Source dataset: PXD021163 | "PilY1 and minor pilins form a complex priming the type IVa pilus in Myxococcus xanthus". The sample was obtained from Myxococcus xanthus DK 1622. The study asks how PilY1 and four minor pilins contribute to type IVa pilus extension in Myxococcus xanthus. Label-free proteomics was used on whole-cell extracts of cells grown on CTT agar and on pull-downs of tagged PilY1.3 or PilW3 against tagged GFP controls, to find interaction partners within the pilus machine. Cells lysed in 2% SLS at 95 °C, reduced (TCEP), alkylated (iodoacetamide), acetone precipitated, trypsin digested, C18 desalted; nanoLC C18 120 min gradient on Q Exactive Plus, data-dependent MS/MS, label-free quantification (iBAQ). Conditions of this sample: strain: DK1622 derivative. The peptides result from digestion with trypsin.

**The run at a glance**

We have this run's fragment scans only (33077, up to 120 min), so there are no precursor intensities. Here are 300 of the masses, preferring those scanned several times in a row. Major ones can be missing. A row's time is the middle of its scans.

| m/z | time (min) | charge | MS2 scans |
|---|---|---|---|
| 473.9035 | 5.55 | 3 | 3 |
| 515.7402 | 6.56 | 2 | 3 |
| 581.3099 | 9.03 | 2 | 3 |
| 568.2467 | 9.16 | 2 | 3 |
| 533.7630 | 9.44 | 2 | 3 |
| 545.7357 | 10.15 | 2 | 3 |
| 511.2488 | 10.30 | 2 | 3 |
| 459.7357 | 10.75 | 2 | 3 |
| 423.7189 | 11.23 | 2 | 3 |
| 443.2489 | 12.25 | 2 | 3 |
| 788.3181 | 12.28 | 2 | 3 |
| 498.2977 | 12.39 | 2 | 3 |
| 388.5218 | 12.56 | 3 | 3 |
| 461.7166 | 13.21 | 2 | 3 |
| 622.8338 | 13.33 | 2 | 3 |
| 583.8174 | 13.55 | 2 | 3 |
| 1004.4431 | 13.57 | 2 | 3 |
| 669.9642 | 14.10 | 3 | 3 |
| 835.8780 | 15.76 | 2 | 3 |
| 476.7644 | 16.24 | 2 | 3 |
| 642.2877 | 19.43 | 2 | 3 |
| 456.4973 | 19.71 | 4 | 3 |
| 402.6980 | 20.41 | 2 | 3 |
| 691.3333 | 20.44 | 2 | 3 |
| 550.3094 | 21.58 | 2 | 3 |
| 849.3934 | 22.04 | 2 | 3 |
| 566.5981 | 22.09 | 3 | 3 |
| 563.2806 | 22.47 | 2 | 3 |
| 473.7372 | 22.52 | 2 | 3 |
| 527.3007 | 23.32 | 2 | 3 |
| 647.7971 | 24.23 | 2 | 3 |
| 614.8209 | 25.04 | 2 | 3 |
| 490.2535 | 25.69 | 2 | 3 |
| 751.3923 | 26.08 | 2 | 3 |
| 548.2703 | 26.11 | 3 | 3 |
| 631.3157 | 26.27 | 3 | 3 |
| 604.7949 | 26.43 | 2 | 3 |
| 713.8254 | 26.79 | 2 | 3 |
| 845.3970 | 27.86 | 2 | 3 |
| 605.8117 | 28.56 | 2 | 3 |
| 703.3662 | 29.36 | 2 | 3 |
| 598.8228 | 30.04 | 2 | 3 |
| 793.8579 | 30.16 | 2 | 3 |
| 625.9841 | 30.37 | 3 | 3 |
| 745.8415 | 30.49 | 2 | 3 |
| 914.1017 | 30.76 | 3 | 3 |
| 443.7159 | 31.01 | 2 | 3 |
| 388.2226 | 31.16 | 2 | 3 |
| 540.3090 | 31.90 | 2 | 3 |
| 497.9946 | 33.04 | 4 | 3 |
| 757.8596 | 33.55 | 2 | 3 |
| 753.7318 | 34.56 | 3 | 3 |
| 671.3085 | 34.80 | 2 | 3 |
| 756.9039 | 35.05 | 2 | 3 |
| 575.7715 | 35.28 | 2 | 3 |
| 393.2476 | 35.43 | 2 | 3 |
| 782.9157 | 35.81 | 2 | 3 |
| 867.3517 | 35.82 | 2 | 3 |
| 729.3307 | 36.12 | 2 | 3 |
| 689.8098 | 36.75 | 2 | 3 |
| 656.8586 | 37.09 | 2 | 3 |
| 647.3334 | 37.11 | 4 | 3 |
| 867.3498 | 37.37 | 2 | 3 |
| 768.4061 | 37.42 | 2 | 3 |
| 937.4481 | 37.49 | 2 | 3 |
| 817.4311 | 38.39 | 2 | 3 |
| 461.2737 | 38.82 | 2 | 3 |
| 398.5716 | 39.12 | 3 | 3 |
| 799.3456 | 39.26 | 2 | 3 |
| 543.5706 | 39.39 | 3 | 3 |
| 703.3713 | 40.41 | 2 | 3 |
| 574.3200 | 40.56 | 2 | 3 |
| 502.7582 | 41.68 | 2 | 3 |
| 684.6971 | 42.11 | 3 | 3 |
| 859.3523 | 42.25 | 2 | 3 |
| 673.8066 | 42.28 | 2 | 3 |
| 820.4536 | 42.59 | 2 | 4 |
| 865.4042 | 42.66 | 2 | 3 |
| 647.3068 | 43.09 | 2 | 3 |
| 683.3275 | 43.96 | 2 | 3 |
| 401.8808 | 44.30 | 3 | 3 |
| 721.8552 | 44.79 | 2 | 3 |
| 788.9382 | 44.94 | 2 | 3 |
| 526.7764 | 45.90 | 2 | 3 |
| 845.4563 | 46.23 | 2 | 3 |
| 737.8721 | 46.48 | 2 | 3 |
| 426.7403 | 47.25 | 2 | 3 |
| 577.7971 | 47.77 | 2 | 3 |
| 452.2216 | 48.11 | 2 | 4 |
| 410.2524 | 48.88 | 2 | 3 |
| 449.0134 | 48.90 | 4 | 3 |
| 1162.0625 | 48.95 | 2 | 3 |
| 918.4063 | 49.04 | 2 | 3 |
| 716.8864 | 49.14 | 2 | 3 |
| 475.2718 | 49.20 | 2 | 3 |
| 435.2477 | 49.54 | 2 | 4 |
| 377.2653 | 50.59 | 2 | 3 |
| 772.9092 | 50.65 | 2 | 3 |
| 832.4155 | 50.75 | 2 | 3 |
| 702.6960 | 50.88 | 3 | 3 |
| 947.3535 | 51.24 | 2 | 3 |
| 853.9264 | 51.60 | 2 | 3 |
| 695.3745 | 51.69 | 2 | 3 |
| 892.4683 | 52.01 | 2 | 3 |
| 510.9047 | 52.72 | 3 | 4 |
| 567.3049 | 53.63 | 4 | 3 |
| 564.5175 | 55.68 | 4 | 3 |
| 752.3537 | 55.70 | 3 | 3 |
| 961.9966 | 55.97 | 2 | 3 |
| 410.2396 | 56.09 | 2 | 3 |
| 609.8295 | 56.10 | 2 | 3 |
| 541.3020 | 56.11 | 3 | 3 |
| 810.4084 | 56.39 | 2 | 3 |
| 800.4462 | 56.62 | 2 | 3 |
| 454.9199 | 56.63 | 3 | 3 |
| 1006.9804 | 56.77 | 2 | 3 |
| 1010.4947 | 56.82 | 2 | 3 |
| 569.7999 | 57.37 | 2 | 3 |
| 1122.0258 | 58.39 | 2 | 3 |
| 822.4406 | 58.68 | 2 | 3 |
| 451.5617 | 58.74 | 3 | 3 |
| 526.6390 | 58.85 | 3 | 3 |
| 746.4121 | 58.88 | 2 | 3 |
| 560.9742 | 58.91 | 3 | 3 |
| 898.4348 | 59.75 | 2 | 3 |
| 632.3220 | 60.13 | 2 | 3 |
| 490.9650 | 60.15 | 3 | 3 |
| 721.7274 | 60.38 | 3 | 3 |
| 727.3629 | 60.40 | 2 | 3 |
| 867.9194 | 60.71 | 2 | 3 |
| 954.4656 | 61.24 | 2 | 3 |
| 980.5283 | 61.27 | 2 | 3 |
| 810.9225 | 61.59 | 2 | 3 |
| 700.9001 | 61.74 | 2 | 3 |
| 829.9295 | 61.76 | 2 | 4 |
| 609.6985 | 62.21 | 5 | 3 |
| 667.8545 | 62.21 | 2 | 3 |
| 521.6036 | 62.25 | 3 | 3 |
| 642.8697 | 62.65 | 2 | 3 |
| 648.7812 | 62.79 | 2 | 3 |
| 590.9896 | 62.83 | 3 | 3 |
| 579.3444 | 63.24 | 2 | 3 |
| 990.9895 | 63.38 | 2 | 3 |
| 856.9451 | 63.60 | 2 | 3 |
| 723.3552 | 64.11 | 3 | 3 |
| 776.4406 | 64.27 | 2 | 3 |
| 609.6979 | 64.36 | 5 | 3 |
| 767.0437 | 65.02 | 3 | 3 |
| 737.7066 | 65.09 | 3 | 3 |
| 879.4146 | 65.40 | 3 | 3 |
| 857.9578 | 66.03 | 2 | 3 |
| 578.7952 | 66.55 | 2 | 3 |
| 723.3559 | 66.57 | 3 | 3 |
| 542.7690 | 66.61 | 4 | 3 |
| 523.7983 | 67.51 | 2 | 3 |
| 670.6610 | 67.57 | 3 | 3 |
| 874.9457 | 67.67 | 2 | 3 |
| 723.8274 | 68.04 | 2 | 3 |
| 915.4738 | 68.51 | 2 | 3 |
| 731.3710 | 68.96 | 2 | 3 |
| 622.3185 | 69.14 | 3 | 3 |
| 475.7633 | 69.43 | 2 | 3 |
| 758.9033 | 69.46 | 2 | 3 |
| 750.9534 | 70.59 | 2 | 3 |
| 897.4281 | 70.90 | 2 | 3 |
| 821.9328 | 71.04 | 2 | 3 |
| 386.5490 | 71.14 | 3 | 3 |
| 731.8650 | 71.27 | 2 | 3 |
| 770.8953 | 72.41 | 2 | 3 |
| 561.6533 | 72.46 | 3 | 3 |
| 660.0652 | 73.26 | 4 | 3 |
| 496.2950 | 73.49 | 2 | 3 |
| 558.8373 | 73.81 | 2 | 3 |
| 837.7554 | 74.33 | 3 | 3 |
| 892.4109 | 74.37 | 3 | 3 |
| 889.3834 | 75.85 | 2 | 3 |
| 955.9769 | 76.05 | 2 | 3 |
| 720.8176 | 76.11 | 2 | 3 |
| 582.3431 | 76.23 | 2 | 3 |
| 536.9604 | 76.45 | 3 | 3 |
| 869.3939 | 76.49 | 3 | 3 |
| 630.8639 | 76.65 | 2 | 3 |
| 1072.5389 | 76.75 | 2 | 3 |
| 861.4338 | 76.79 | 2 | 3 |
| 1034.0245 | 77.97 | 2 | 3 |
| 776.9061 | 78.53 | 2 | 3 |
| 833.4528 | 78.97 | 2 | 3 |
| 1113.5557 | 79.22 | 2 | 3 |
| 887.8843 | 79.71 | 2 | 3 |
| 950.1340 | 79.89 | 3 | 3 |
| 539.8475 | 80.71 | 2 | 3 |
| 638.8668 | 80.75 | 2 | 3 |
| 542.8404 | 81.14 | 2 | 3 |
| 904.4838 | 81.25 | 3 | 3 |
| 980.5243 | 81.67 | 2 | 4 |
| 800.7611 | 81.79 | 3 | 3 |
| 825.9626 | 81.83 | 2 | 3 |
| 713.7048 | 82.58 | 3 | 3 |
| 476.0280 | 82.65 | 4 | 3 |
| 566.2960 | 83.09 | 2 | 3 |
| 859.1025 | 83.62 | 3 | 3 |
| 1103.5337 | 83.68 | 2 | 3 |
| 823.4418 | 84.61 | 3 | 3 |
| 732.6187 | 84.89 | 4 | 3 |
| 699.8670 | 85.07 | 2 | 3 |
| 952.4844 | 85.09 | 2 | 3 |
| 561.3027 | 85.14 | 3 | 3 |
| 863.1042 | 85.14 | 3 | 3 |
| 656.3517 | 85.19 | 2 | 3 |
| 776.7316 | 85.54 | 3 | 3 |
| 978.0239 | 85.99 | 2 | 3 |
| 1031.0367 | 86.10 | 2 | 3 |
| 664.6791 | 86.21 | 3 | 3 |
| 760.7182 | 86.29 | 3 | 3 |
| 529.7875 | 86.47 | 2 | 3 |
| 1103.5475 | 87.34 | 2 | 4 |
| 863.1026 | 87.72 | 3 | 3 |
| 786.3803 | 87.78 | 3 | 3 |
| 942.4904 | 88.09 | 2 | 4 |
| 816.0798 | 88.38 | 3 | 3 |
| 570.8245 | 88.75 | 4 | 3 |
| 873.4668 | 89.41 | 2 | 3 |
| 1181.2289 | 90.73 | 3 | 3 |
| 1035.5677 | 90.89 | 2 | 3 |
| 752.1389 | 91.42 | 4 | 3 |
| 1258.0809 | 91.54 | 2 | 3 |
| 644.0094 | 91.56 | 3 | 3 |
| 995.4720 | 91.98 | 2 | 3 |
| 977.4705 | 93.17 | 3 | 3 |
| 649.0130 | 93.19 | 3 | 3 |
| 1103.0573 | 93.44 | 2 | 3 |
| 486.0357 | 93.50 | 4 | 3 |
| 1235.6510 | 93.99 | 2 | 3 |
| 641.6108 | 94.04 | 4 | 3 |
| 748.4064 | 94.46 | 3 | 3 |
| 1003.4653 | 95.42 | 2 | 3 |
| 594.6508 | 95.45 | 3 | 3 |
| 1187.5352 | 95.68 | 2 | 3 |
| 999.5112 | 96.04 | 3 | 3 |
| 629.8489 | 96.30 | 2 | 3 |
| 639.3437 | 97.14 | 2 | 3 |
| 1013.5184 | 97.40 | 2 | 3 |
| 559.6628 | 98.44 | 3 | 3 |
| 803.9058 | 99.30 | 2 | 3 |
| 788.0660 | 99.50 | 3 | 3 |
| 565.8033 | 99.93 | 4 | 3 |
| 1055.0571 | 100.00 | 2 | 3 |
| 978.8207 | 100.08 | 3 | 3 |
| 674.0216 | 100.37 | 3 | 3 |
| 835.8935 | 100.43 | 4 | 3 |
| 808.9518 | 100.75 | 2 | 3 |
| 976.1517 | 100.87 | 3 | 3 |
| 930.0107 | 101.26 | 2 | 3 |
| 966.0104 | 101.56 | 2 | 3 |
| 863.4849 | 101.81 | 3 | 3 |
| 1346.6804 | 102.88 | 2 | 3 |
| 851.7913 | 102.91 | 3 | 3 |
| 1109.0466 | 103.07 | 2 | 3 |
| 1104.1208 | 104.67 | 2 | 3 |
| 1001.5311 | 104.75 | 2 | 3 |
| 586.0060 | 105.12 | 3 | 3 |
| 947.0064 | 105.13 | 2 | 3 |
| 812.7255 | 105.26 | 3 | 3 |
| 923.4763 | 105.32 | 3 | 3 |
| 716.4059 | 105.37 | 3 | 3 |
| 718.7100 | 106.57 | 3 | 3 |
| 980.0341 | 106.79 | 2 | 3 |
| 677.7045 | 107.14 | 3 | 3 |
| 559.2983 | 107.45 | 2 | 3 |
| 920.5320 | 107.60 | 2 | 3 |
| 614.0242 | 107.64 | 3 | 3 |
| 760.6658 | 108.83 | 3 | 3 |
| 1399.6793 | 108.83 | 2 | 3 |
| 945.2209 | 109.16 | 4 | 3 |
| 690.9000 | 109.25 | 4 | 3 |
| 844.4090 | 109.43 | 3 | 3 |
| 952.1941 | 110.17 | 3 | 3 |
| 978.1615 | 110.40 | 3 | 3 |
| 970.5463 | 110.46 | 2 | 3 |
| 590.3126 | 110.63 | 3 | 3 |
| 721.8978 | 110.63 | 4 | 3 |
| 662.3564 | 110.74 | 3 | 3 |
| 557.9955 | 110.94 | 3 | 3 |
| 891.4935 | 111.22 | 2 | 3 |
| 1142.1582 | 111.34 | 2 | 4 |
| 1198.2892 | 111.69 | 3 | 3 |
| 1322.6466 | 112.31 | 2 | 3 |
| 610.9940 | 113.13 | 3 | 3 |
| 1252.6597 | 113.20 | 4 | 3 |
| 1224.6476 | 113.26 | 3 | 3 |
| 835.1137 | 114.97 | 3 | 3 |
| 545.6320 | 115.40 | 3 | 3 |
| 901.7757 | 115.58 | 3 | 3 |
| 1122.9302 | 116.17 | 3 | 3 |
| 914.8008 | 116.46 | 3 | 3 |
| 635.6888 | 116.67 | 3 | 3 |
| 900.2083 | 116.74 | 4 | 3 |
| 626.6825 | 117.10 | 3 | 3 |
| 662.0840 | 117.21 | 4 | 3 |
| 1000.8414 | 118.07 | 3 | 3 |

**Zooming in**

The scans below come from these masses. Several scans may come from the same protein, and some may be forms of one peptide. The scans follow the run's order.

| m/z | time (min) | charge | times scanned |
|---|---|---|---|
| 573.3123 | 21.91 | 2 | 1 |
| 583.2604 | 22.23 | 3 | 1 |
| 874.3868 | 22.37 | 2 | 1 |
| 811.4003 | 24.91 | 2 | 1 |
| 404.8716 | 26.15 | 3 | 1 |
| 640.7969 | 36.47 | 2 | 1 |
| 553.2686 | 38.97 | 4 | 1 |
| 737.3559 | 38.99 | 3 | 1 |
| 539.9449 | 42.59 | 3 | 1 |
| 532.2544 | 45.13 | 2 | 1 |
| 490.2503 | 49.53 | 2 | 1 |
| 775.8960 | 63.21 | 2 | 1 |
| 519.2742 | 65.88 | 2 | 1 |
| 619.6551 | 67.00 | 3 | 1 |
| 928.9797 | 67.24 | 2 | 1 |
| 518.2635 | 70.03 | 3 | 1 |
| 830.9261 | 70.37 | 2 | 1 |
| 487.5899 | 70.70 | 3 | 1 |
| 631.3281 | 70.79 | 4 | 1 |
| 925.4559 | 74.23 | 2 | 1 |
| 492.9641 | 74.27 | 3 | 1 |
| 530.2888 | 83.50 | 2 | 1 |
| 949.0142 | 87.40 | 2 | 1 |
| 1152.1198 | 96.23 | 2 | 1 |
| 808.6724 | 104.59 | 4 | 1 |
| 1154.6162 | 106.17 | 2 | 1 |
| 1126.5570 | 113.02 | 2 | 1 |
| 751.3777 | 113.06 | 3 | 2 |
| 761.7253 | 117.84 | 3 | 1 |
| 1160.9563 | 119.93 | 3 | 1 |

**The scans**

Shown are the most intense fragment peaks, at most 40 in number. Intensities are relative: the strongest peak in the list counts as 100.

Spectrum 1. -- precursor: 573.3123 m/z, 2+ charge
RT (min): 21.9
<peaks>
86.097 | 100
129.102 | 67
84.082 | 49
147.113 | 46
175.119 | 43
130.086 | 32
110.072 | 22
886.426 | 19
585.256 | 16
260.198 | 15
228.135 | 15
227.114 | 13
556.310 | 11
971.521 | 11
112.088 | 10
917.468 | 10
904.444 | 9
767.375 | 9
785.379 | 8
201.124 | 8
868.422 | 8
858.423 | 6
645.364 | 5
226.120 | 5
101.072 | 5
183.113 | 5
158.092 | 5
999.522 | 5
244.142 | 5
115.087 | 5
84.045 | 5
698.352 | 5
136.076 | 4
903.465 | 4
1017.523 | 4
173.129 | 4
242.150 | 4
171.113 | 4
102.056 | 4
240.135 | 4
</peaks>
Fragment ions:
imm L/I	86.097
y1-18	129.102
imm K-17	84.082
y1	147.113
y1-17	130.086
b8	886.426
b5	585.256
y2	260.198
b2-17	227.114
a9	971.521
imm R-17	112.088
b7-18	767.375
b7	785.379
int. LS	201.124
b8-18	868.422
int. LS-18	183.113
b9	999.522
b2	244.142
imm E-18	84.045
b6	698.352
int. LS-28	173.129
imm E	102.056
Suggested sequence: SRPEDLSTLK
Confidence: 99%
Protein: Efflux transporter, AcrB/AcrD/AcrF family, inner membrane component (MXAN_3903, Q1D5J0)

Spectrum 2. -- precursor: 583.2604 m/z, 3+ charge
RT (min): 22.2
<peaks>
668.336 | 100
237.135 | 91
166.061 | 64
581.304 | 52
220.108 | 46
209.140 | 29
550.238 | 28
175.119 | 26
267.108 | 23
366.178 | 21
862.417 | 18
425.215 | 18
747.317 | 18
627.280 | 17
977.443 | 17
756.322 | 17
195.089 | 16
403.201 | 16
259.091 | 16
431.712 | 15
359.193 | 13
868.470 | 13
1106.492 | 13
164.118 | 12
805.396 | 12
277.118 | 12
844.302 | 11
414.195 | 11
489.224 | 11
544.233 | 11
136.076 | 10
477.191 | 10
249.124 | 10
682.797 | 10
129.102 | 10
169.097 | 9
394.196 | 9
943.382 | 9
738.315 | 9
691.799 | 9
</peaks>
Fragment ions:
y6	668.336
b2	237.135
y5	581.304
a2	209.140
y14^3	550.238
y1	175.119
int. HE	267.108
b3	366.178
y8	862.417
y3	425.215
y13-18^2	747.317
y11^2	627.280
y9	977.443
y13^2	756.322
int. GH	195.089
y7^2	403.201
int. EE	259.091
y8^2	431.712
y10	1106.492
y7	805.396
int. EF	277.118
y9^2	489.224
imm Y	136.076
int. EF-28	249.124
y12-18^2	682.797
y7-18^2	394.196
b8	943.382
y12^2	691.799
Suggested sequence: VHEEFEDGHSGVSYR
Confidence: 99%
Protein: Esterase (MXAN_4392, Q1D458)

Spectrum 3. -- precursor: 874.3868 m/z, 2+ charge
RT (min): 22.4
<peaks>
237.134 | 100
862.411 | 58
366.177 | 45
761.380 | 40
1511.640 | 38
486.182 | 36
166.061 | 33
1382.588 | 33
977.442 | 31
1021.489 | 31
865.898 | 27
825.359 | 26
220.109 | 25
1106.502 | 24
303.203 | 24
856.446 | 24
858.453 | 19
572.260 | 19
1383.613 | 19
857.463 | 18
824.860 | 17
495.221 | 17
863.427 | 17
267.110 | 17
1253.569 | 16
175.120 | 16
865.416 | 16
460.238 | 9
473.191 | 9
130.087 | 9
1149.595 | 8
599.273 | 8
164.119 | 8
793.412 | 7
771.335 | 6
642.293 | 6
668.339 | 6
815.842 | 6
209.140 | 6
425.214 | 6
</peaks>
Same neutral mass as scan 2, in a different charge state and at about the same time. Shared peaks include scan 2's b2, b3, y1, y3, y6, y8, y9 and y10.
Fragment ions:
b2	237.134
y8	862.411
b3	366.177
y13	1511.640
y12	1382.588
y9	977.442
y14^2 isotope	825.359
y10	1106.502
y14^2	824.860
b4	495.221
int. HE	267.110
y11	1253.569
y1	175.120
b6	771.335
b5	642.293
y6	668.339
y14-18^2	815.842
a2	209.140
y3	425.214
Suggested sequence: VHEEFEDGHSGVSYR
Confidence: 99%
Protein: Esterase (MXAN_4392, Q1D458)

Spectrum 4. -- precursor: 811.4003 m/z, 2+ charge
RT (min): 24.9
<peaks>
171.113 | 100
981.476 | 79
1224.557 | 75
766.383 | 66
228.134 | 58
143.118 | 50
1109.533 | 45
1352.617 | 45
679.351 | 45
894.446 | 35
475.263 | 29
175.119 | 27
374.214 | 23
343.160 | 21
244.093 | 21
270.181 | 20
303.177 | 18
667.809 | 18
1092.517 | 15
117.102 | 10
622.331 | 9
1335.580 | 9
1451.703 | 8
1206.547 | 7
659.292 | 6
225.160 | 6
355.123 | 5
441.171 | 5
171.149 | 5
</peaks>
Fragment ions:
b2	171.113
y9	981.476
y11	1224.557
y7	766.383
int. VQ	228.134
a2	143.118
y10	1109.533
y12	1352.617
y6	679.351
y8	894.446
y4	475.263
y1	175.119
y3	374.214
int. VQD	343.160
int. QD	244.093
b3	270.181
y2	303.177
y12-18^2	667.809
y5	622.331
y12-17	1335.580
y11-18	1206.547
Suggested sequence: AVVQDQSQSGFTAQR
Confidence: 99%
Protein: Efflux transporter, AcrB/AcrD/AcrF family, inner membrane component (MXAN_3903, Q1D5J0)

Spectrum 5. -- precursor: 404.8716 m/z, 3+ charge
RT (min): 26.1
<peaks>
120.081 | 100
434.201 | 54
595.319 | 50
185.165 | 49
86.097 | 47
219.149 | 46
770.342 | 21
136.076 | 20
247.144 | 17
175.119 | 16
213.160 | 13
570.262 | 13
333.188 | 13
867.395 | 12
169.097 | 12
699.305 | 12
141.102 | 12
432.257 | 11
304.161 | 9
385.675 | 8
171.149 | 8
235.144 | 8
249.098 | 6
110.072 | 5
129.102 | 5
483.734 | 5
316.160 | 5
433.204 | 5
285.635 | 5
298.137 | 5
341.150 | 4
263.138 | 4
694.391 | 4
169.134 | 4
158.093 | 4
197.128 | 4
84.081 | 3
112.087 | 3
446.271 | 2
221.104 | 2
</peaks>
Fragment ions:
imm F	120.081
y7^2	434.201
a2	219.149
y6	770.342
b2	247.144
y1	175.119
y4	570.262
y7	867.395
int. PA	169.097
y5	699.305
int. PA-28	141.102
y2	304.161
y6^2	385.675
imm H	110.072
y8^2	483.734
y3	433.204
y4^2	285.635
int. PAE	298.137
y5-18^2	341.150
int. VP-28	169.134
y1-17	158.093
int. VP	197.128
imm R-17	112.087
Suggested sequence: FVVPAEHEER
Confidence: 99%
Protein: Pirin family protein (MXAN_4358, Q1D492)
Probably mixed in: LVYVTGR [z=2] - b2 213.160, y3 333.188, y4 432.257, y5 595.319, y6 694.391

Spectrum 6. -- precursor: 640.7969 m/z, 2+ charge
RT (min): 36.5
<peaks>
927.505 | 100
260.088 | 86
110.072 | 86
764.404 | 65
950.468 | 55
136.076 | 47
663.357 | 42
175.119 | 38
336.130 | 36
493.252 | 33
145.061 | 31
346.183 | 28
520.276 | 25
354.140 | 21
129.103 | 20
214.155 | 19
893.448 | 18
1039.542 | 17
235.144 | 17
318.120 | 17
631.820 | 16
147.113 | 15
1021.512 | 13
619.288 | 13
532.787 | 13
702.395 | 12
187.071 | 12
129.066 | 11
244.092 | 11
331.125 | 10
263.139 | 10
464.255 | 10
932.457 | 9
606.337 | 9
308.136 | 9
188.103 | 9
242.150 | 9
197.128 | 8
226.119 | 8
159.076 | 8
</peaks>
Fragment ions:
b3	260.088
y8	764.404
y10	950.468
y7	663.357
y1	175.119
y5	493.252
b2	145.061
y4	346.183
y9	893.448
y11	1021.512
int. DA	187.071
int. AG	129.066
int. GDA	244.092
b4	331.125
y10-18	932.457
y6	606.337
int. TG	159.076
Suggested sequence: SGDAGETGLFGGGR
Confidence: 99%
Protein: Corrinoid adenosyltransferase (MXAN_5941, Q1CZU5)

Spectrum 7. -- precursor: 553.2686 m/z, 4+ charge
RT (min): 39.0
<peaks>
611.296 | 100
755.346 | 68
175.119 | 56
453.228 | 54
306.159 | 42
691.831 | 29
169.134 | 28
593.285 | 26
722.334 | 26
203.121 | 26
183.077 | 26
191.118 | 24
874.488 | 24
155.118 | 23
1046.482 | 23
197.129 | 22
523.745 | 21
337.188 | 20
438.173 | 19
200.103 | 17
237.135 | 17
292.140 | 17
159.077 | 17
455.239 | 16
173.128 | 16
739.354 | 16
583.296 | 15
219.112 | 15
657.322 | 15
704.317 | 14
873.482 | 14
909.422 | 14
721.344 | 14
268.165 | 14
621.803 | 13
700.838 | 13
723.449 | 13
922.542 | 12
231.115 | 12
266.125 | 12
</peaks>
Fragment ions:
y5	611.296
b7	755.346
y1	175.119
y3	453.228
y2	306.159
b14-18^2	691.831
int. PV-28	169.134
y5-18	593.285
y6-17	722.334
a2	191.118
b10	1046.482
int. PV	197.129
b10^2	523.745
int. HQGD	438.173
int. AQ	200.103
int. VH	237.135
int. PGH	292.140
int. AS	159.077
b4	455.239
y6	739.354
b5	583.296
b2	219.112
b13^2	657.322
b9	909.422
y6-18	721.344
int. PVA	268.165
b12^2	621.803
b14^2	700.838
int. HQ	266.125
Suggested sequence: AFVHQGDPGHPVASAQGTFMR
Confidence: 99%
Protein: Thioesterase family domain protein (MXAN_0073, Q1DG67)

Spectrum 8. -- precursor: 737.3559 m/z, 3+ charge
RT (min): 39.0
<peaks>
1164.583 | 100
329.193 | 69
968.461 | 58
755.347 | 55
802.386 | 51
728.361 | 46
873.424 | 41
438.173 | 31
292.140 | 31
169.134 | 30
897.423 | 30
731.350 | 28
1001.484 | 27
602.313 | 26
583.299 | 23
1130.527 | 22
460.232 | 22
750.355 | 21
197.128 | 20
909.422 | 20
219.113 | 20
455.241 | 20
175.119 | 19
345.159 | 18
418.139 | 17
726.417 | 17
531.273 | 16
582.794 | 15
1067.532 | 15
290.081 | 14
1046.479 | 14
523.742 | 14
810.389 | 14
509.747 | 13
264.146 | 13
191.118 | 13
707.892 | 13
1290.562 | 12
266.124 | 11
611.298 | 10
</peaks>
The same neutral mass as scan 7, at another charge and at about the same time. The peaks in common include that scan's b4, b5, b7, b9, b10, b10^2, y1 and y5.
Fragment ions:
y11	1164.583
y9	968.461
b7	755.347
y14^2	728.361
int. HQGD	438.173
int. PGH	292.140
int. PV-28	169.134
y8	897.423
parent-18^3	731.350
b5	583.299
int. PV	197.128
b9	909.422
b2	219.113
b4	455.241
y1	175.119
y11^2	582.794
y10	1067.532
b10	1046.479
b10^2	523.742
y7	810.389
a2	191.118
int. HQ	266.124
y5	611.298
Suggested sequence: AFVHQGDPGHPVASAQGTFMR
Confidence: 99%
Protein: Thioesterase family domain protein (MXAN_0073, Q1DG67)
Probably mixed in: ALC[+57.0215]EQAAEAAMPGR [z=2] - y3 329.193, b3 345.159, y4 460.232, y5 531.273, y8 802.386, y9 873.424, y10 1001.484, y11 1130.527, y12 1290.562

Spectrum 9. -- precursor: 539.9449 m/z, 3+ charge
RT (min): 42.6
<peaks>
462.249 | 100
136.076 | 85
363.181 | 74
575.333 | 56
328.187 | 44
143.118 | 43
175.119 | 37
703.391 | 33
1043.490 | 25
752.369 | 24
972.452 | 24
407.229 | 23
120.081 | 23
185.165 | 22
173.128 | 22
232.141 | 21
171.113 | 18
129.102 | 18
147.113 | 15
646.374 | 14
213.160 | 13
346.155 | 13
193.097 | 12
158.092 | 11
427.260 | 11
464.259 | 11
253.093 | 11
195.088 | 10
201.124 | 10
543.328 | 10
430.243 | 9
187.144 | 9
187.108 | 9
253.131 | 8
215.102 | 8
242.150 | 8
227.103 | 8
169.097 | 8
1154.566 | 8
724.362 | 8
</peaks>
Fragment ions:
y4	462.249
imm Y	136.076
y3	363.181
y5	575.333
a2	143.118
y1	175.119
y7	703.391
b12	1043.490
b9	752.369
b11	972.452
int. LV-28	185.165
y2	232.141
b2	171.113
y6	646.374
int. LV	213.160
y3-17	346.155
y1-17	158.092
b5	464.259
int. GH	195.088
int. GAL	242.150
y12	1154.566
y15^2	724.362
Suggested sequence: AVVGHSSGGYGALVMGR
Confidence: 99%
Protein: Esterase (MXAN_4392, Q1D458)

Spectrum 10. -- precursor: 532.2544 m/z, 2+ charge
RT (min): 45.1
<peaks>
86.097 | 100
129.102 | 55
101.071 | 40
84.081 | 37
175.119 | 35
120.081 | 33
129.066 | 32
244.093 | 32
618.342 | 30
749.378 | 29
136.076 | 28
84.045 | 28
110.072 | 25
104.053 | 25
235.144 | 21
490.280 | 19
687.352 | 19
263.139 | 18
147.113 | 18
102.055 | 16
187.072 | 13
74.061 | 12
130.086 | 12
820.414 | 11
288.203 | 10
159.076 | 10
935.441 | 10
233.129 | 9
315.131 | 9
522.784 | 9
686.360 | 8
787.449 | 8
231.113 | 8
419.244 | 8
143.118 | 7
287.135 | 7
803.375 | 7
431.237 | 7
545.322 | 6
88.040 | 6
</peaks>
Fragment ions:
imm L/I	86.097
a2	101.071
y1	175.119
b2	129.066
b3	244.093
y5	618.342
y6	749.378
imm Q-17	84.045
imm M	104.053
y4	490.280
int. AD	187.072
y7	820.414
y2	288.203
int. AD-28	159.076
y8	935.441
b4	315.131
y3	419.244
a4	287.135
imm D	88.040
Suggested sequence: GADAMQAMLR
Confidence: 99%
Protein: Efflux transporter, AcrB/AcrD/AcrF family, inner membrane component (MXAN_3903, Q1D5J0)

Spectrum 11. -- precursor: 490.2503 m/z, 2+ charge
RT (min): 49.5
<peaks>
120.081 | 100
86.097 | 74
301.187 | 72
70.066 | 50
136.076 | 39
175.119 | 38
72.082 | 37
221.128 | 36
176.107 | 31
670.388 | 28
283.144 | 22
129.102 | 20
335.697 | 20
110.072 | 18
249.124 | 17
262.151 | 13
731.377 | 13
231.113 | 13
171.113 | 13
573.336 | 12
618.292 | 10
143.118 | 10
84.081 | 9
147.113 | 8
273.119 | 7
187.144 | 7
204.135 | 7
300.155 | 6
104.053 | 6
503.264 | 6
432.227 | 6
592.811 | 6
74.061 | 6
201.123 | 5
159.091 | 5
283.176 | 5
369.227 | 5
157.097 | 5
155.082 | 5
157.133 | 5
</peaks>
Fragment ions:
imm F	120.081
imm L/I	86.097
y3	301.187
imm P	70.066
a2	221.128
y1-18	129.102
b2	249.124
y7	731.377
b2-18	231.113
y6	618.292
imm K-17	84.081
y1	147.113
y2	204.135
int. LDA	300.155
imm M	104.053
y5	503.264
y4	432.227
imm T	74.061
y3-18	283.176
int. PG	155.082
Suggested sequence: FTLDAMPGK
Confidence: 99%
Protein: Type III secretion protein LcrD/AscV (MXAN_2463, Q1D9J0)

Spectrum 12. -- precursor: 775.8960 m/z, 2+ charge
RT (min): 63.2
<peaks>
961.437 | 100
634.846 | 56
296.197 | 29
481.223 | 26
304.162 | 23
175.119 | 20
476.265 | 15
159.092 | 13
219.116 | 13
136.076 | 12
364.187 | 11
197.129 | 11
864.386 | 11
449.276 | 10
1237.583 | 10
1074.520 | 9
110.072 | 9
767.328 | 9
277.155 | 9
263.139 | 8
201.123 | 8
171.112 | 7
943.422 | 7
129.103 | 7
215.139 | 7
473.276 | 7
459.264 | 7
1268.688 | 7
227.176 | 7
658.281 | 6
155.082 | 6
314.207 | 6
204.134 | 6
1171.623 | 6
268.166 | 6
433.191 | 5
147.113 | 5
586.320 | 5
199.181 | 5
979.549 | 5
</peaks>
Fragment ions:
y9	961.437
b3-18	296.197
y9^2	481.223
y2	304.162
y1	175.119
imm Y	136.076
int. TVY	364.187
b2-18	197.129
y8	864.386
y11	1237.583
y10	1074.520
y7	767.328
int. YL	277.155
int. VY	263.139
int. TV	201.123
y9-18	943.422
b2	215.139
int. VYLP	473.276
b4-18	459.264
int. PG	155.082
b3	314.207
Suggested sequence: LTVYLPPGYGADER
Confidence: 99%
Protein: Esterase (MXAN_4392, Q1D458)

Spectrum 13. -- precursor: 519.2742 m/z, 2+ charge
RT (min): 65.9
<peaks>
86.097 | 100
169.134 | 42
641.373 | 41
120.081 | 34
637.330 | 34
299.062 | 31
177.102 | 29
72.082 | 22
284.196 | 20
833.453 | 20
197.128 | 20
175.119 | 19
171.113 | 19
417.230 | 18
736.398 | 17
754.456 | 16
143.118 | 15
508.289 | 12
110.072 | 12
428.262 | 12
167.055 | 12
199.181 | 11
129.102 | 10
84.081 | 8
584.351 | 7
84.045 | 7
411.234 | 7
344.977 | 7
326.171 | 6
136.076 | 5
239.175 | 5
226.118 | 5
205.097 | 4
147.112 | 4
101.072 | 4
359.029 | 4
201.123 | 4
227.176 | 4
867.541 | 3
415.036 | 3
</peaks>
Fragment ions:
imm F	120.081
y5	637.330
a2	177.102
imm V	72.082
y7	833.453
y1	175.119
y7^2	417.230
y6	736.398
y4	508.289
imm E-18	84.045
int. PVE	326.171
b2	205.097
Suggested sequence: GFPVEFSVR
Confidence: 99%
Protein: Efflux transporter, AcrB/AcrD/AcrF family, inner membrane component (MXAN_3903, Q1D5J0)
Probably mixed in: GILLGGVPGVR [z=2] - b2 171.113, b3 284.196, y4 428.262, y6 584.351, y7 641.373, y8 754.456, y9 867.541

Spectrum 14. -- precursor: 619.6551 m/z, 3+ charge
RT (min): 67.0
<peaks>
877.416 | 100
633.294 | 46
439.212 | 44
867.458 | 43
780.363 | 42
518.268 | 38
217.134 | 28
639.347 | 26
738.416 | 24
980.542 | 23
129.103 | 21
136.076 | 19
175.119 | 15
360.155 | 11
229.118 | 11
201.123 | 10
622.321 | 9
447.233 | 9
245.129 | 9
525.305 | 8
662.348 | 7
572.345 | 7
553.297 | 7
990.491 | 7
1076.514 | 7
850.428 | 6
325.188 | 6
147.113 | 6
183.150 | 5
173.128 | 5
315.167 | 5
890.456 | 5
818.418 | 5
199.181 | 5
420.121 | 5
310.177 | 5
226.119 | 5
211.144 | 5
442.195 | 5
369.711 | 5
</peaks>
Fragment ions:
y8	877.416
y6	633.294
y8^2	439.212
b8	867.458
y7	780.363
y5	518.268
int. PF-28	217.134
b6	639.347
b7	738.416
b9	980.542
y1	175.119
int. PFD	360.155
int. VE	229.118
int. VE-28	201.123
b6-17	622.321
y4	447.233
int. PF	245.129
b5	525.305
int. PLNVE	553.297
b8-17	850.428
int. PLN	325.188
int. PL-28	183.150
b3	315.167
int. PL	211.144
b7^2	369.711
Suggested sequence: KGEPLNVELPFDANTGR
Confidence: 99%
Protein: Esterase (MXAN_4392, Q1D458)

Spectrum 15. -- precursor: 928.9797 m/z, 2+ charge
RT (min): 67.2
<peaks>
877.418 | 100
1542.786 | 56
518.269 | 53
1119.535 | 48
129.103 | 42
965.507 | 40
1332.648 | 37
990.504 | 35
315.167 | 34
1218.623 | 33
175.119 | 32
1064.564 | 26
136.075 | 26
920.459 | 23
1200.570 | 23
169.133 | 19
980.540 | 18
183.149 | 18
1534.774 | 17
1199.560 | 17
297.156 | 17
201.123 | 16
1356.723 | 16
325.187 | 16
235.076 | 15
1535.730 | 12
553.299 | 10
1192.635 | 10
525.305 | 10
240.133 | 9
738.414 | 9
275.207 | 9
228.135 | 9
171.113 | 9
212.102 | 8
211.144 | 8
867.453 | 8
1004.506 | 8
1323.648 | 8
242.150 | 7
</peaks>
The same neutral mass as scan 14, in a different charge state and at about the same time. The peaks in common include that scan's b3, b5, b7, b8, b9, y1, y5 and y8.
Fragment ions:
y8	877.418
y14	1542.786
y5	518.269
y10	1119.535
y12	1332.648
y9	990.504
b3	315.167
y11	1218.623
y1	175.119
parent-17^2	920.459
b9	980.540
int. PL-28	183.149
b3-18	297.156
int. PLN	325.187
int. PLNVE	553.299
b5	525.305
b7	738.414
int. LN	228.135
int. PL	211.144
b8	867.453
Suggested sequence: KGEPLNVELPFDANTGR
Confidence: 99%
Protein: Esterase (MXAN_4392, Q1D458)

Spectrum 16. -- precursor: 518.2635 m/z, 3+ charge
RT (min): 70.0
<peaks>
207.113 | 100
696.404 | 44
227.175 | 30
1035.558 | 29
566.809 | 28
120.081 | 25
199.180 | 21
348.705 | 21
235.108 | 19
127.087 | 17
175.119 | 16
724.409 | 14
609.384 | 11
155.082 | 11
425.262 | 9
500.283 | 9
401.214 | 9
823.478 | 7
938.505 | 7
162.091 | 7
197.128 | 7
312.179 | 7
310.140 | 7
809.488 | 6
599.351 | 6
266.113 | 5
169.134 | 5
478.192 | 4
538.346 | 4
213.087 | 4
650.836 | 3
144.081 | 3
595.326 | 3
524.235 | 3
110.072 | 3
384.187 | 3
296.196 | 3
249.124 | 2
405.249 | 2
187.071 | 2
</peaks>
Fragment ions:
a2	207.113
y9	1035.558
y10^2	566.809
imm F	120.081
b2	235.108
int. GP-28	127.087
y1	175.119
y6	724.409
y5	609.384
int. GP	155.082
y3	425.262
y7	823.478
y8	938.505
y2	312.179
int. PPD	310.140
y4	538.346
int. PD	213.087
y12-18^2	650.836
y11^2	595.326
int. PPDVD	524.235
imm H	110.072
int. EG	187.071
Suggested sequence: SFEGPPDVDALLHR
Confidence: 99%
Protein: Corrinoid adenosyltransferase (MXAN_5941, Q1CZU5)
Probably mixed in: LLLPVVPER [z=2] - b2 227.175, y3 401.214, y4 500.283, y5 599.351, y6 696.404, y7 809.488

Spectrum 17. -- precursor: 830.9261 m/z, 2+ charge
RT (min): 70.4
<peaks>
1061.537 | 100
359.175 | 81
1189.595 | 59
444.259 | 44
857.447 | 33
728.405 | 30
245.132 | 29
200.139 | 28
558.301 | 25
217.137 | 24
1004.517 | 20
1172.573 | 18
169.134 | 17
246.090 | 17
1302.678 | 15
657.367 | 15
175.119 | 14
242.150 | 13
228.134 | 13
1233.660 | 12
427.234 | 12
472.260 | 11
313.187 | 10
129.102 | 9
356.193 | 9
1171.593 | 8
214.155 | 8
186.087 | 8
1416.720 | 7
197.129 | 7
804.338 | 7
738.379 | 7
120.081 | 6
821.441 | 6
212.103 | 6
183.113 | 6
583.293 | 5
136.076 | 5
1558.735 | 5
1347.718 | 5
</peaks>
Fragment ions:
y10	1061.537
b3	359.175
y11	1189.595
y4	444.259
y8	857.447
y7	728.405
b2	245.132
int. NI-28	200.139
y5	558.301
a2	217.137
y9	1004.517
y11-17	1172.573
int. MN	246.090
y12	1302.678
y6	657.367
y1	175.119
int. IQ	242.150
int. NI	228.134
y4-17	427.234
b4	472.260
y7-17^2	356.193
y11-18	1171.593
int. IQ-28	214.155
int. QG	186.087
y13	1416.720
imm F	120.081
int. NP	212.103
b5-17	583.293
Suggested sequence: LMNIQGFEAVNPATR
Confidence: 99%
Protein: Type III secretion protein LcrD/AscV (MXAN_2463, Q1D9J0)

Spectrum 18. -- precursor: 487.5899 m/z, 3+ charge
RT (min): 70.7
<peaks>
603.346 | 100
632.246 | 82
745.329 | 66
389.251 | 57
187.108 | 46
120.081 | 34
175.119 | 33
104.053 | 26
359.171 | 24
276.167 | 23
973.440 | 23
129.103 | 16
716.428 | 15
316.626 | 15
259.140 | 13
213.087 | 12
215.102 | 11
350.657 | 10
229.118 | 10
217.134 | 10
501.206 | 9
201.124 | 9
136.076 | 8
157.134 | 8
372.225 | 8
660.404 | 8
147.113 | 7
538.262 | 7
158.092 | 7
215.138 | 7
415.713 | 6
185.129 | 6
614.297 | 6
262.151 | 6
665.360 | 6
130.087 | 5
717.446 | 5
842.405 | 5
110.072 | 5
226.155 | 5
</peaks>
Fragment ions:
y5	603.346
b5	632.246
b6	745.329
y3	389.251
int. DV-28	187.108
y1	175.119
imm M	104.053
y2	276.167
b8	973.440
y6	716.428
b5^2	316.626
y2-17	259.140
int. DV	215.102
int. DL	229.118
int. NRDD	501.206
int. DL-28	201.124
y3-17	372.225
y1-17	158.092
int. LT	215.138
y11^2	665.360
Suggested sequence: MNRDDLLDVLTR
Confidence: 99%
Protein: Carrier domain-containing protein (MXAN_4291, Q1D4F7)

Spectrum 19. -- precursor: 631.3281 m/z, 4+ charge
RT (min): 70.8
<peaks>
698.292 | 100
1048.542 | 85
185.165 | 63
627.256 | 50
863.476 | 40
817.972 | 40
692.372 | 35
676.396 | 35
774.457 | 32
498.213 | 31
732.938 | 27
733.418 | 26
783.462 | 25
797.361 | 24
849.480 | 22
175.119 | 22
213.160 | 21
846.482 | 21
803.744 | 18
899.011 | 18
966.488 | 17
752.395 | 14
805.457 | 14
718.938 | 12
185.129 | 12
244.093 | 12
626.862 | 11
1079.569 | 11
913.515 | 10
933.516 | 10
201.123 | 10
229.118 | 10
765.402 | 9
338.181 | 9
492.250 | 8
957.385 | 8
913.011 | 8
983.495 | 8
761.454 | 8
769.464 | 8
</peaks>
Fragment ions:
y5	698.292
y4	627.256
b15^2	863.476
b12^2	676.396
b14-18^2	774.457
y3	498.213
b13^2	732.938
b14^2	783.462
y6	797.361
y1	175.119
y20^3	803.744
b11^2	626.862
b16^2 isotope	913.515
a2	201.123
b2	229.118
y19^3	765.402
y2	338.181
y7	957.385
b16^2	913.011
Suggested sequence: IDYLRPARPGIVLTC[+57.0215]VAEC[+57.0215]YR
Confidence: 99%
Protein: Thioesterase family domain protein (MXAN_0073, Q1DG67)
Probably mixed in: VIDGAIGAEFLR [z=2] - b2 213.160, y6 692.372, y7 805.457, y9 933.516, y10 1048.542

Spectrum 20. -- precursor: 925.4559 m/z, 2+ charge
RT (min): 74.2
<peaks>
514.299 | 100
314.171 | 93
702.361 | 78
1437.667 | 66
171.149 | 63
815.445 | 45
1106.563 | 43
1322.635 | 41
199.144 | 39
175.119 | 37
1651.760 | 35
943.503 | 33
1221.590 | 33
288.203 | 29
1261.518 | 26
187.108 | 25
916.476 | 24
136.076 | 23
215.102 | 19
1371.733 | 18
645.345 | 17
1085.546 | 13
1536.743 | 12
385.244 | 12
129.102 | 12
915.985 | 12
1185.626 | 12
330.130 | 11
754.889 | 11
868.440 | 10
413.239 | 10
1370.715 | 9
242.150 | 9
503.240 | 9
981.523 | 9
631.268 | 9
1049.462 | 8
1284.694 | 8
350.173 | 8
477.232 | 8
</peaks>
Fragment ions:
y4	514.299
b3	314.171
y6	702.361
y12	1437.667
a2	171.149
y7	815.445
y9	1106.563
y11	1322.635
b2	199.144
y1	175.119
y14	1651.760
y8	943.503
y10	1221.590
y2	288.203
int. VD-28	187.108
imm Y	136.076
int. VD	215.102
y5	645.345
y13	1536.743
a4	385.244
int. DVD	330.130
b4	413.239
int. QL	242.150
Suggested sequence: VVDVDTDYQLGMPELR
Confidence: 99%
Protein: Efflux transporter, AcrB/AcrD/AcrF family, inner membrane component (MXAN_3903, Q1D5J0)

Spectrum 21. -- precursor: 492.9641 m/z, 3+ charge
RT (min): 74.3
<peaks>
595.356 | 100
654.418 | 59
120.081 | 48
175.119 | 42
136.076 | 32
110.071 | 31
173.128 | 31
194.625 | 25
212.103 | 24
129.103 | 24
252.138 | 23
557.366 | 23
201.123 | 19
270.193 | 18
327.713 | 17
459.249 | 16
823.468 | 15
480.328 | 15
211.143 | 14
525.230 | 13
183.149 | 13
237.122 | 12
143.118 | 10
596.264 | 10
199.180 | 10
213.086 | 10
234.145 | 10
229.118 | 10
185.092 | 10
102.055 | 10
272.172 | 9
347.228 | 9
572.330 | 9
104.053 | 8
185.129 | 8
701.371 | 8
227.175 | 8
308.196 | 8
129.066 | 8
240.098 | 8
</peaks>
Fragment ions:
b5	595.356
y6	654.418
b3-18^2	175.119
y1-18	129.103
y5	557.366
b2	270.193
y6^2	327.713
b7	823.468
b4	480.328
y2	234.145
y3	347.228
int. PPI	308.196
Suggested sequence: RLPLDIDPPIISK
Confidence: 99%
Protein: Efflux transporter, AcrB/AcrD/AcrF family, inner membrane component (MXAN_3903, Q1D5J0)

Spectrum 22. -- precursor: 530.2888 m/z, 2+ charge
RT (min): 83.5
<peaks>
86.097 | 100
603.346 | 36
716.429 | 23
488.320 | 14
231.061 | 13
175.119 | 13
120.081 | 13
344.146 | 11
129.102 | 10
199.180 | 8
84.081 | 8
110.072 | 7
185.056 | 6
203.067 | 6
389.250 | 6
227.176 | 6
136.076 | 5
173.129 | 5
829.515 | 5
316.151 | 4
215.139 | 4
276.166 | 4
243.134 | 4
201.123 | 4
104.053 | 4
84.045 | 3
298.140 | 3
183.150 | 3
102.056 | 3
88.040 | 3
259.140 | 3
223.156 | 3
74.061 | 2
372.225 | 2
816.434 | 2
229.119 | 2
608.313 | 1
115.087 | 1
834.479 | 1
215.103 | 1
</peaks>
Relative to scan 18, this peptide measures about 401.18 Da lighter. The peaks in common include that scan's y1, y2, y3, y5 and y6. Shifted by that mass: scan 18's b5 to 231.061 (b2 here), b6 to 344.146 (b3 here).
Fragment ions:
imm L/I	86.097
y5	603.346
y6	716.429
y4	488.320
b2	231.061
y1	175.119
b3	344.146
int. LL-28	199.180
a2	203.067
y3	389.250
int. LL	227.176
y7	829.515
a3	316.151
int. LT	215.139
y2	276.166
int. DL-28	201.123
a1	88.040
y2-17	259.140
imm T	74.061
y3-17	372.225
int. DL	229.119
int. DV	215.103
Suggested sequence: DDLLDVLTR
Confidence: 99%
Protein: Carrier domain-containing protein (MXAN_4291, Q1D4F7)

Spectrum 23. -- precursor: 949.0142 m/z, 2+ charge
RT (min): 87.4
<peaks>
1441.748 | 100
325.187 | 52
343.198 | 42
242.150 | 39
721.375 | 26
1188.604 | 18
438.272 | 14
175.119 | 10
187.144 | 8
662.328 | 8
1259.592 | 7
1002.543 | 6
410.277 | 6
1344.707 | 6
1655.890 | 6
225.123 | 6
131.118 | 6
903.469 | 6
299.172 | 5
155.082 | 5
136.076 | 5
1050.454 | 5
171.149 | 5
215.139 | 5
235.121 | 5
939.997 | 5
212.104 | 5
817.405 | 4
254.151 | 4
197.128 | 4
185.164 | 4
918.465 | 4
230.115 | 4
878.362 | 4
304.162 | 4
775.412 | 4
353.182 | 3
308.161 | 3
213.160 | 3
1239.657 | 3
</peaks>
Fragment ions:
y14	1441.748
b3-18	325.187
b3	343.198
b2	242.150
y14^2	721.375
y11	1188.604
b4-18	438.272
y1	175.119
int. TI-28	187.144
y6	662.328
y9	1002.543
y16	1655.890
b2-17	225.123
y8	903.469
int. QLG	299.172
int. PG	155.082
int. TI	215.139
int. QT-18	212.104
int. PGV	254.151
int. TI-18	197.128
int. QT	230.115
y2	304.162
y7	775.412
Suggested sequence: LQTIPGVGEVQLGGMLER
Confidence: 99%
Protein: Efflux transporter, AcrB/AcrD/AcrF family, inner membrane component (MXAN_3903, Q1D5J0)

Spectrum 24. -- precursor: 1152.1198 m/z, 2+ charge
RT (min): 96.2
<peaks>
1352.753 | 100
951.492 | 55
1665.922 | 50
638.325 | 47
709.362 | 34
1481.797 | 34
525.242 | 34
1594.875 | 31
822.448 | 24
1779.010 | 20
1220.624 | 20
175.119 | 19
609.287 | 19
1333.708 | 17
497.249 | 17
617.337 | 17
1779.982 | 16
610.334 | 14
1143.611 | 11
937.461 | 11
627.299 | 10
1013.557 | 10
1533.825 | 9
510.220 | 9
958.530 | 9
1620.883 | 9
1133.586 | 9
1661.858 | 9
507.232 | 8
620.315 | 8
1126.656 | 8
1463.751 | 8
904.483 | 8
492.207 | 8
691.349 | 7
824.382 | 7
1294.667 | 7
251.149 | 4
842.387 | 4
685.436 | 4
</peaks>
Fragment ions:
y12	1352.753
b10	951.492
y15	1665.922
b7	638.325
b8	709.362
y13	1481.797
b6	525.242
y14	1594.875
b9	822.448
y16	1779.010
y1	175.119
a6	497.249
a7	610.334
parent-17^2	1143.611
y17^2	958.530
b6-18	507.232
b7-18	620.315
y10	1126.656
b8-18	691.349
int. HL	251.149
y6	685.436
Suggested sequence: TSAGAHLALEPELAQEIVQAVR
Confidence: 90%
Protein: Type III secretion protein LcrD/AscV (MXAN_2463, Q1D9J0)

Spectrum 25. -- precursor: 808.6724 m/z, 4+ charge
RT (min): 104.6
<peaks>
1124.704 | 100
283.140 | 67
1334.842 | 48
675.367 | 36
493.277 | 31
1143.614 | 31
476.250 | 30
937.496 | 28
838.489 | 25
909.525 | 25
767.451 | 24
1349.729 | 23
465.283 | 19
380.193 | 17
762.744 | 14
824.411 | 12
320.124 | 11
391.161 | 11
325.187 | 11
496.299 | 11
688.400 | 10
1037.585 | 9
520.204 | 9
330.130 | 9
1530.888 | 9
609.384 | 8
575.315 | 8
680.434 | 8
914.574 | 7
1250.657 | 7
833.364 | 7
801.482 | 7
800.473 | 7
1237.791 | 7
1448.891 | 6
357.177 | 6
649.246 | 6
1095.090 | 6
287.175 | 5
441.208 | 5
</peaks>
Fragment ions:
y14^2	675.367
y22^2	1143.614
y8	838.489
y9	909.525
y7	767.451
y14	1349.729
y22^3	762.744
int. DGF	320.124
int. LPGG	325.187
y4	496.299
y10	1037.585
int. EAE	330.130
y5	609.384
b8	833.364
b4	357.177
y21^2	1095.090
int. PGGTQ	441.208
Suggested sequence: AIDGFEAELPPMTHFILPGGTQAASALHLAR
Confidence: 90%
Protein: Corrinoid adenosyltransferase (MXAN_5941, Q1CZU5)

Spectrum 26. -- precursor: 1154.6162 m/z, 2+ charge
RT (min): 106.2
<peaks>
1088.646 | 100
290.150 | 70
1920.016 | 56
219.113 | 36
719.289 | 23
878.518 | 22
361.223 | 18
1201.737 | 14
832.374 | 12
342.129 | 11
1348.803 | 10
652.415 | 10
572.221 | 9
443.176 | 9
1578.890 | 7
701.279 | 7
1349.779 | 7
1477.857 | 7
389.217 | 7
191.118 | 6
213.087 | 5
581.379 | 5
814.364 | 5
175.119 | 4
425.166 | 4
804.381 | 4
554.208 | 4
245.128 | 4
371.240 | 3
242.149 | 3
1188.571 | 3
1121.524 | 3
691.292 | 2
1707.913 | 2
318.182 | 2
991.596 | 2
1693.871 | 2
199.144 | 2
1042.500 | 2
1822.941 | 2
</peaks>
Fragment ions:
y10	1088.646
b3	290.150
y17	1920.016
b2	219.113
int. PDETEF	719.289
y8	878.518
a4	361.223
y11	1201.737
int. PDE	342.129
y12	1348.803
y6	652.415
int. PDETE	572.221
int. PDET	443.176
y14	1578.890
y13	1477.857
b4	389.217
a2	191.118
int. PD	213.087
y5	581.379
y1	175.119
y3	371.240
int. AAV	242.149
y15	1707.913
y9	991.596
y16	1822.941
Suggested sequence: FAAVPDETEFIPLPEAPLPVR
Confidence: 99%
Protein: Pirin family protein (MXAN_4358, Q1D492)

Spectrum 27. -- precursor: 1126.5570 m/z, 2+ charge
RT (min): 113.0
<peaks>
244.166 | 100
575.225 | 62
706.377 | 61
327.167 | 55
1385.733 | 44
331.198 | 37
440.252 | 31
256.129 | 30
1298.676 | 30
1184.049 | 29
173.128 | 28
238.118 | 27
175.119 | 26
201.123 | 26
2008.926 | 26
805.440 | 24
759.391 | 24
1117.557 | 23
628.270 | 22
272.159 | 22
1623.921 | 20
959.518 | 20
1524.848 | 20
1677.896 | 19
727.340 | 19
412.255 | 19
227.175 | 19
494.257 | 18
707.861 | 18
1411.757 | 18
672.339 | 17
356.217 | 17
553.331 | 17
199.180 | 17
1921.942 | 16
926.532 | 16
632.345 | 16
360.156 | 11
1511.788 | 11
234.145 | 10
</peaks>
Fragment ions:
y2	244.166
b5	575.225
y3	331.198
b19	2008.926
parent-18^2	1117.557
y16	1677.896
int. VVNV	412.255
y4	494.257
b13^2	707.861
b12^2	672.339
b18	1921.942
int. DFP	360.156
Suggested sequence: MRGDDFPVVNVLAMAAAYSPK
Confidence: 90%
Protein: Esterase (MXAN_4392, Q1D458)

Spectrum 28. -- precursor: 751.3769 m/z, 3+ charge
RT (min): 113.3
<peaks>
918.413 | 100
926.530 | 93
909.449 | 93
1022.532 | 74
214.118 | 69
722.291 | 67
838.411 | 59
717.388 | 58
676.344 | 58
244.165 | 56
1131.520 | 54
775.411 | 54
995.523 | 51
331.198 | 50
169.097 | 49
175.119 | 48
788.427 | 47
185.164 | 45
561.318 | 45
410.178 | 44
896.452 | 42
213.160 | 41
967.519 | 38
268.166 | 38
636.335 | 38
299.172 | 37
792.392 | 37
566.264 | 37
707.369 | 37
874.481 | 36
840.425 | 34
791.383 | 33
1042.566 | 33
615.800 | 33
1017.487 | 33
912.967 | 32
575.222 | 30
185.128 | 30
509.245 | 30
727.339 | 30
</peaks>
Same neutral mass as scan 27, in a different charge state and at about the same time. Recurring here: scan 27's b5, y2 and y3.
Fragment ions:
b8	918.413
y9	909.449
y10	1022.532
int. VN	214.118
b6	722.291
y8	838.411
y14^2	717.388
y2	244.165
b10	1131.520
y3	331.198
int. VL-28	185.164
b7^2	410.178
int. VL	213.160
y6	636.335
b10^2	566.264
y7	707.369
b11^2	615.800
b9	1017.487
b5	575.222
int. LA	185.128
b9^2	509.245
Suggested sequence: MRGDDFPVVNVLAMAAAYSPK
Confidence: 99%
Protein: Esterase (MXAN_4392, Q1D458)

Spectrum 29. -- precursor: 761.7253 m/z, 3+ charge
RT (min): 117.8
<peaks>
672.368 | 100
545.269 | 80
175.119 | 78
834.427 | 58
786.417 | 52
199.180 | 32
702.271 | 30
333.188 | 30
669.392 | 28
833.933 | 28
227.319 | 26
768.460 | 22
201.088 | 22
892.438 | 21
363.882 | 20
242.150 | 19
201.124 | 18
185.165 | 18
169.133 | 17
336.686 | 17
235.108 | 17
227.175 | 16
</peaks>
Fragment ions:
y5	545.269
y1	175.119
y7	786.417
y3	333.188
b2	201.088
int. LQ	242.150
Suggested sequence: EAFPPGLVLDDVMLQLPDGTR
Confidence: 90%
Protein: PilZ domain-containing protein (MXAN_2604, Q1D950)

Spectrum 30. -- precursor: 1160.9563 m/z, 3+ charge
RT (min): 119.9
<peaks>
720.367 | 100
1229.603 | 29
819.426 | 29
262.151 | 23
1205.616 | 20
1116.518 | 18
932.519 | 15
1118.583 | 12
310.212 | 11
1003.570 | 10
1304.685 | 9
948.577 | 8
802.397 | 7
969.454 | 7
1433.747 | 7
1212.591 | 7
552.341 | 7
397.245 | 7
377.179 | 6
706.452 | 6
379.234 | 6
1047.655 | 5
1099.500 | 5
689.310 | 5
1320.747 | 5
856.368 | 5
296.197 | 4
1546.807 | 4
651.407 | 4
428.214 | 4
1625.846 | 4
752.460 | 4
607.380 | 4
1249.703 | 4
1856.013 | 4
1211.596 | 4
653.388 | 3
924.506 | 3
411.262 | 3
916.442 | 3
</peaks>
Fragment ions:
y6	720.367
b11	1229.603
y2	262.151
y11	1205.616
b10	1116.518
y8	932.519
y10	1118.583
int. IPV	310.212
y12	1304.685
b9	969.454
int. PIVLE	552.341
int. PVVT	397.245
y3	377.179
b10-17	1099.500
int. PDSELF	689.310
b8	856.368
int. PVV	296.197
y14	1546.807
int. PIVLEV	651.407
b4	428.214
b15	1625.846
int. PVVTPI	607.380
y17	1856.013
b11-18	1211.596
int. VTPI	411.262
Suggested sequence: EALNPDSELFIPVVTPIVLEVSDALVPFVDSR
Confidence: 99%
Protein: Type III secretion protein LcrD/AscV (MXAN_2463, Q1D9J0)

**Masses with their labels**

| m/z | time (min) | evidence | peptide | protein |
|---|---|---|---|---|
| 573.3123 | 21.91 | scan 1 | SRPEDLSTLK | Efflux transporter, AcrB/AcrD/AcrF family, inner membrane component (Q1D5J0) |
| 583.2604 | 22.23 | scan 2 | VHEEFEDGHSGVSYR | Esterase (Q1D458) |
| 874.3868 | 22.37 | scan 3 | VHEEFEDGHSGVSYR | Esterase (Q1D458) |
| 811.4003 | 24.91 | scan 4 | AVVQDQSQSGFTAQR | Efflux transporter, AcrB/AcrD/AcrF family, inner membrane component (Q1D5J0) |
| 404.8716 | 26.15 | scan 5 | FVVPAEHEER | Pirin family protein (Q1D492) |
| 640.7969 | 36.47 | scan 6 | SGDAGETGLFGGGR | Corrinoid adenosyltransferase (Q1CZU5) |
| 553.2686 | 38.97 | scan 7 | AFVHQGDPGHPVASAQGTFMR | Thioesterase family domain protein (Q1DG67) |
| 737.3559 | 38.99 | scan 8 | AFVHQGDPGHPVASAQGTFMR | Thioesterase family domain protein (Q1DG67) |
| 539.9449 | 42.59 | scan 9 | AVVGHSSGGYGALVMGR | Esterase (Q1D458) |
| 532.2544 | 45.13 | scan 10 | GADAMQAMLR | Efflux transporter, AcrB/AcrD/AcrF family, inner membrane component (Q1D5J0) |
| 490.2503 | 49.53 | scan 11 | FTLDAMPGK | Type III secretion protein LcrD/AscV (Q1D9J0) |
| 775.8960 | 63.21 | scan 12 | LTVYLPPGYGADER | Esterase (Q1D458) |
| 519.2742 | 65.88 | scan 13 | GFPVEFSVR | Efflux transporter, AcrB/AcrD/AcrF family, inner membrane component (Q1D5J0) |
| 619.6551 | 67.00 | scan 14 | KGEPLNVELPFDANTGR | Esterase (Q1D458) |
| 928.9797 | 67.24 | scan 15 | KGEPLNVELPFDANTGR | Esterase (Q1D458) |
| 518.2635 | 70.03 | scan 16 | SFEGPPDVDALLHR | Corrinoid adenosyltransferase (Q1CZU5) |
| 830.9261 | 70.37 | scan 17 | LMNIQGFEAVNPATR | Type III secretion protein LcrD/AscV (Q1D9J0) |
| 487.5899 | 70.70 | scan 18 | MNRDDLLDVLTR | Carrier domain-containing protein (Q1D4F7) |
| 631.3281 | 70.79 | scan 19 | IDYLRPARPGIVLTC[+57.0215]VAEC[+57.0215]YR | Thioesterase family domain protein (Q1DG67) |
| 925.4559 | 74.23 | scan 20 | VVDVDTDYQLGMPELR | Efflux transporter, AcrB/AcrD/AcrF family, inner membrane component (Q1D5J0) |
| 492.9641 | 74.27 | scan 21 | RLPLDIDPPIISK | Efflux transporter, AcrB/AcrD/AcrF family, inner membrane component (Q1D5J0) |
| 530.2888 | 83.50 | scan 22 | DDLLDVLTR | Carrier domain-containing protein (Q1D4F7) |
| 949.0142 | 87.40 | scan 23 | LQTIPGVGEVQLGGMLER | Efflux transporter, AcrB/AcrD/AcrF family, inner membrane component (Q1D5J0) |
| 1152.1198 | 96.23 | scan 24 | TSAGAHLALEPELAQEIVQAVR | Type III secretion protein LcrD/AscV (Q1D9J0) |
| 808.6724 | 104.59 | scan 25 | AIDGFEAELPPMTHFILPGGTQAASALHLAR | Corrinoid adenosyltransferase (Q1CZU5) |
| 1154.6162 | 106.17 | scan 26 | FAAVPDETEFIPLPEAPLPVR | Pirin family protein (Q1D492) |
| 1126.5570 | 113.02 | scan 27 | MRGDDFPVVNVLAMAAAYSPK | Esterase (Q1D458) |
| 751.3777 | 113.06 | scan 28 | MRGDDFPVVNVLAMAAAYSPK | Esterase (Q1D458) |
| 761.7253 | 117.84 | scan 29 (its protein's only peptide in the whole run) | EAFPPGLVLDDVMLQLPDGTR | PilZ domain-containing protein (Q1D950) (rests on one peptide) |
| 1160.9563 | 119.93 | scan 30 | EALNPDSELFIPVVTPIVLEVSDALVPFVDSR | Type III secretion protein LcrD/AscV (Q1D9J0) |

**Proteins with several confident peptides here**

- Scans 1, 4, 10, 13, 20, 21 and 23: 7 peptides of Efflux transporter, AcrB/AcrD/AcrF family, inner membrane component (MXAN_3903, Q1D5J0). These scans cover residues 118-130, 164-181, 642-665, 689-704, 757-766 and 932-941 of its 1041 residues.
- Scans 2, 3, 9, 12, 14, 15, 27 and 28: 5 peptides of Esterase (MXAN_4392, Q1D458). These scans cover residues 28-41, 136-152, 207-244 and 306-320 of its 335 residues.
- Scans 5 and 26: 2 peptides of Pirin family protein (MXAN_4358, Q1D492). These scans cover residues 199-208 and 286-306 of its 308 residues.
- Scans 6, 16 and 25: 3 peptides of Corrinoid adenosyltransferase (MXAN_5941, Q1CZU5). These scans cover residues 7-20, 46-59 and 97-127 of its 186 residues.
- Scans 7, 8 and 19: 2 peptides of Thioesterase family domain protein (MXAN_0073, Q1DG67). These scans cover residues 97-117 and 127-147 of its 150 residues.
- Scans 11, 17, 24 and 30: 4 peptides of Type III secretion protein LcrD/AscV (MXAN_2463, Q1D9J0). These scans cover residues 144-152, 352-383, 455-469 and 626-647 of its 707 residues.
- Scans 18 and 22: 2 peptides of Carrier domain-containing protein (MXAN_4291, Q1D4F7). These scans cover residues 1-12 of its 86 residues.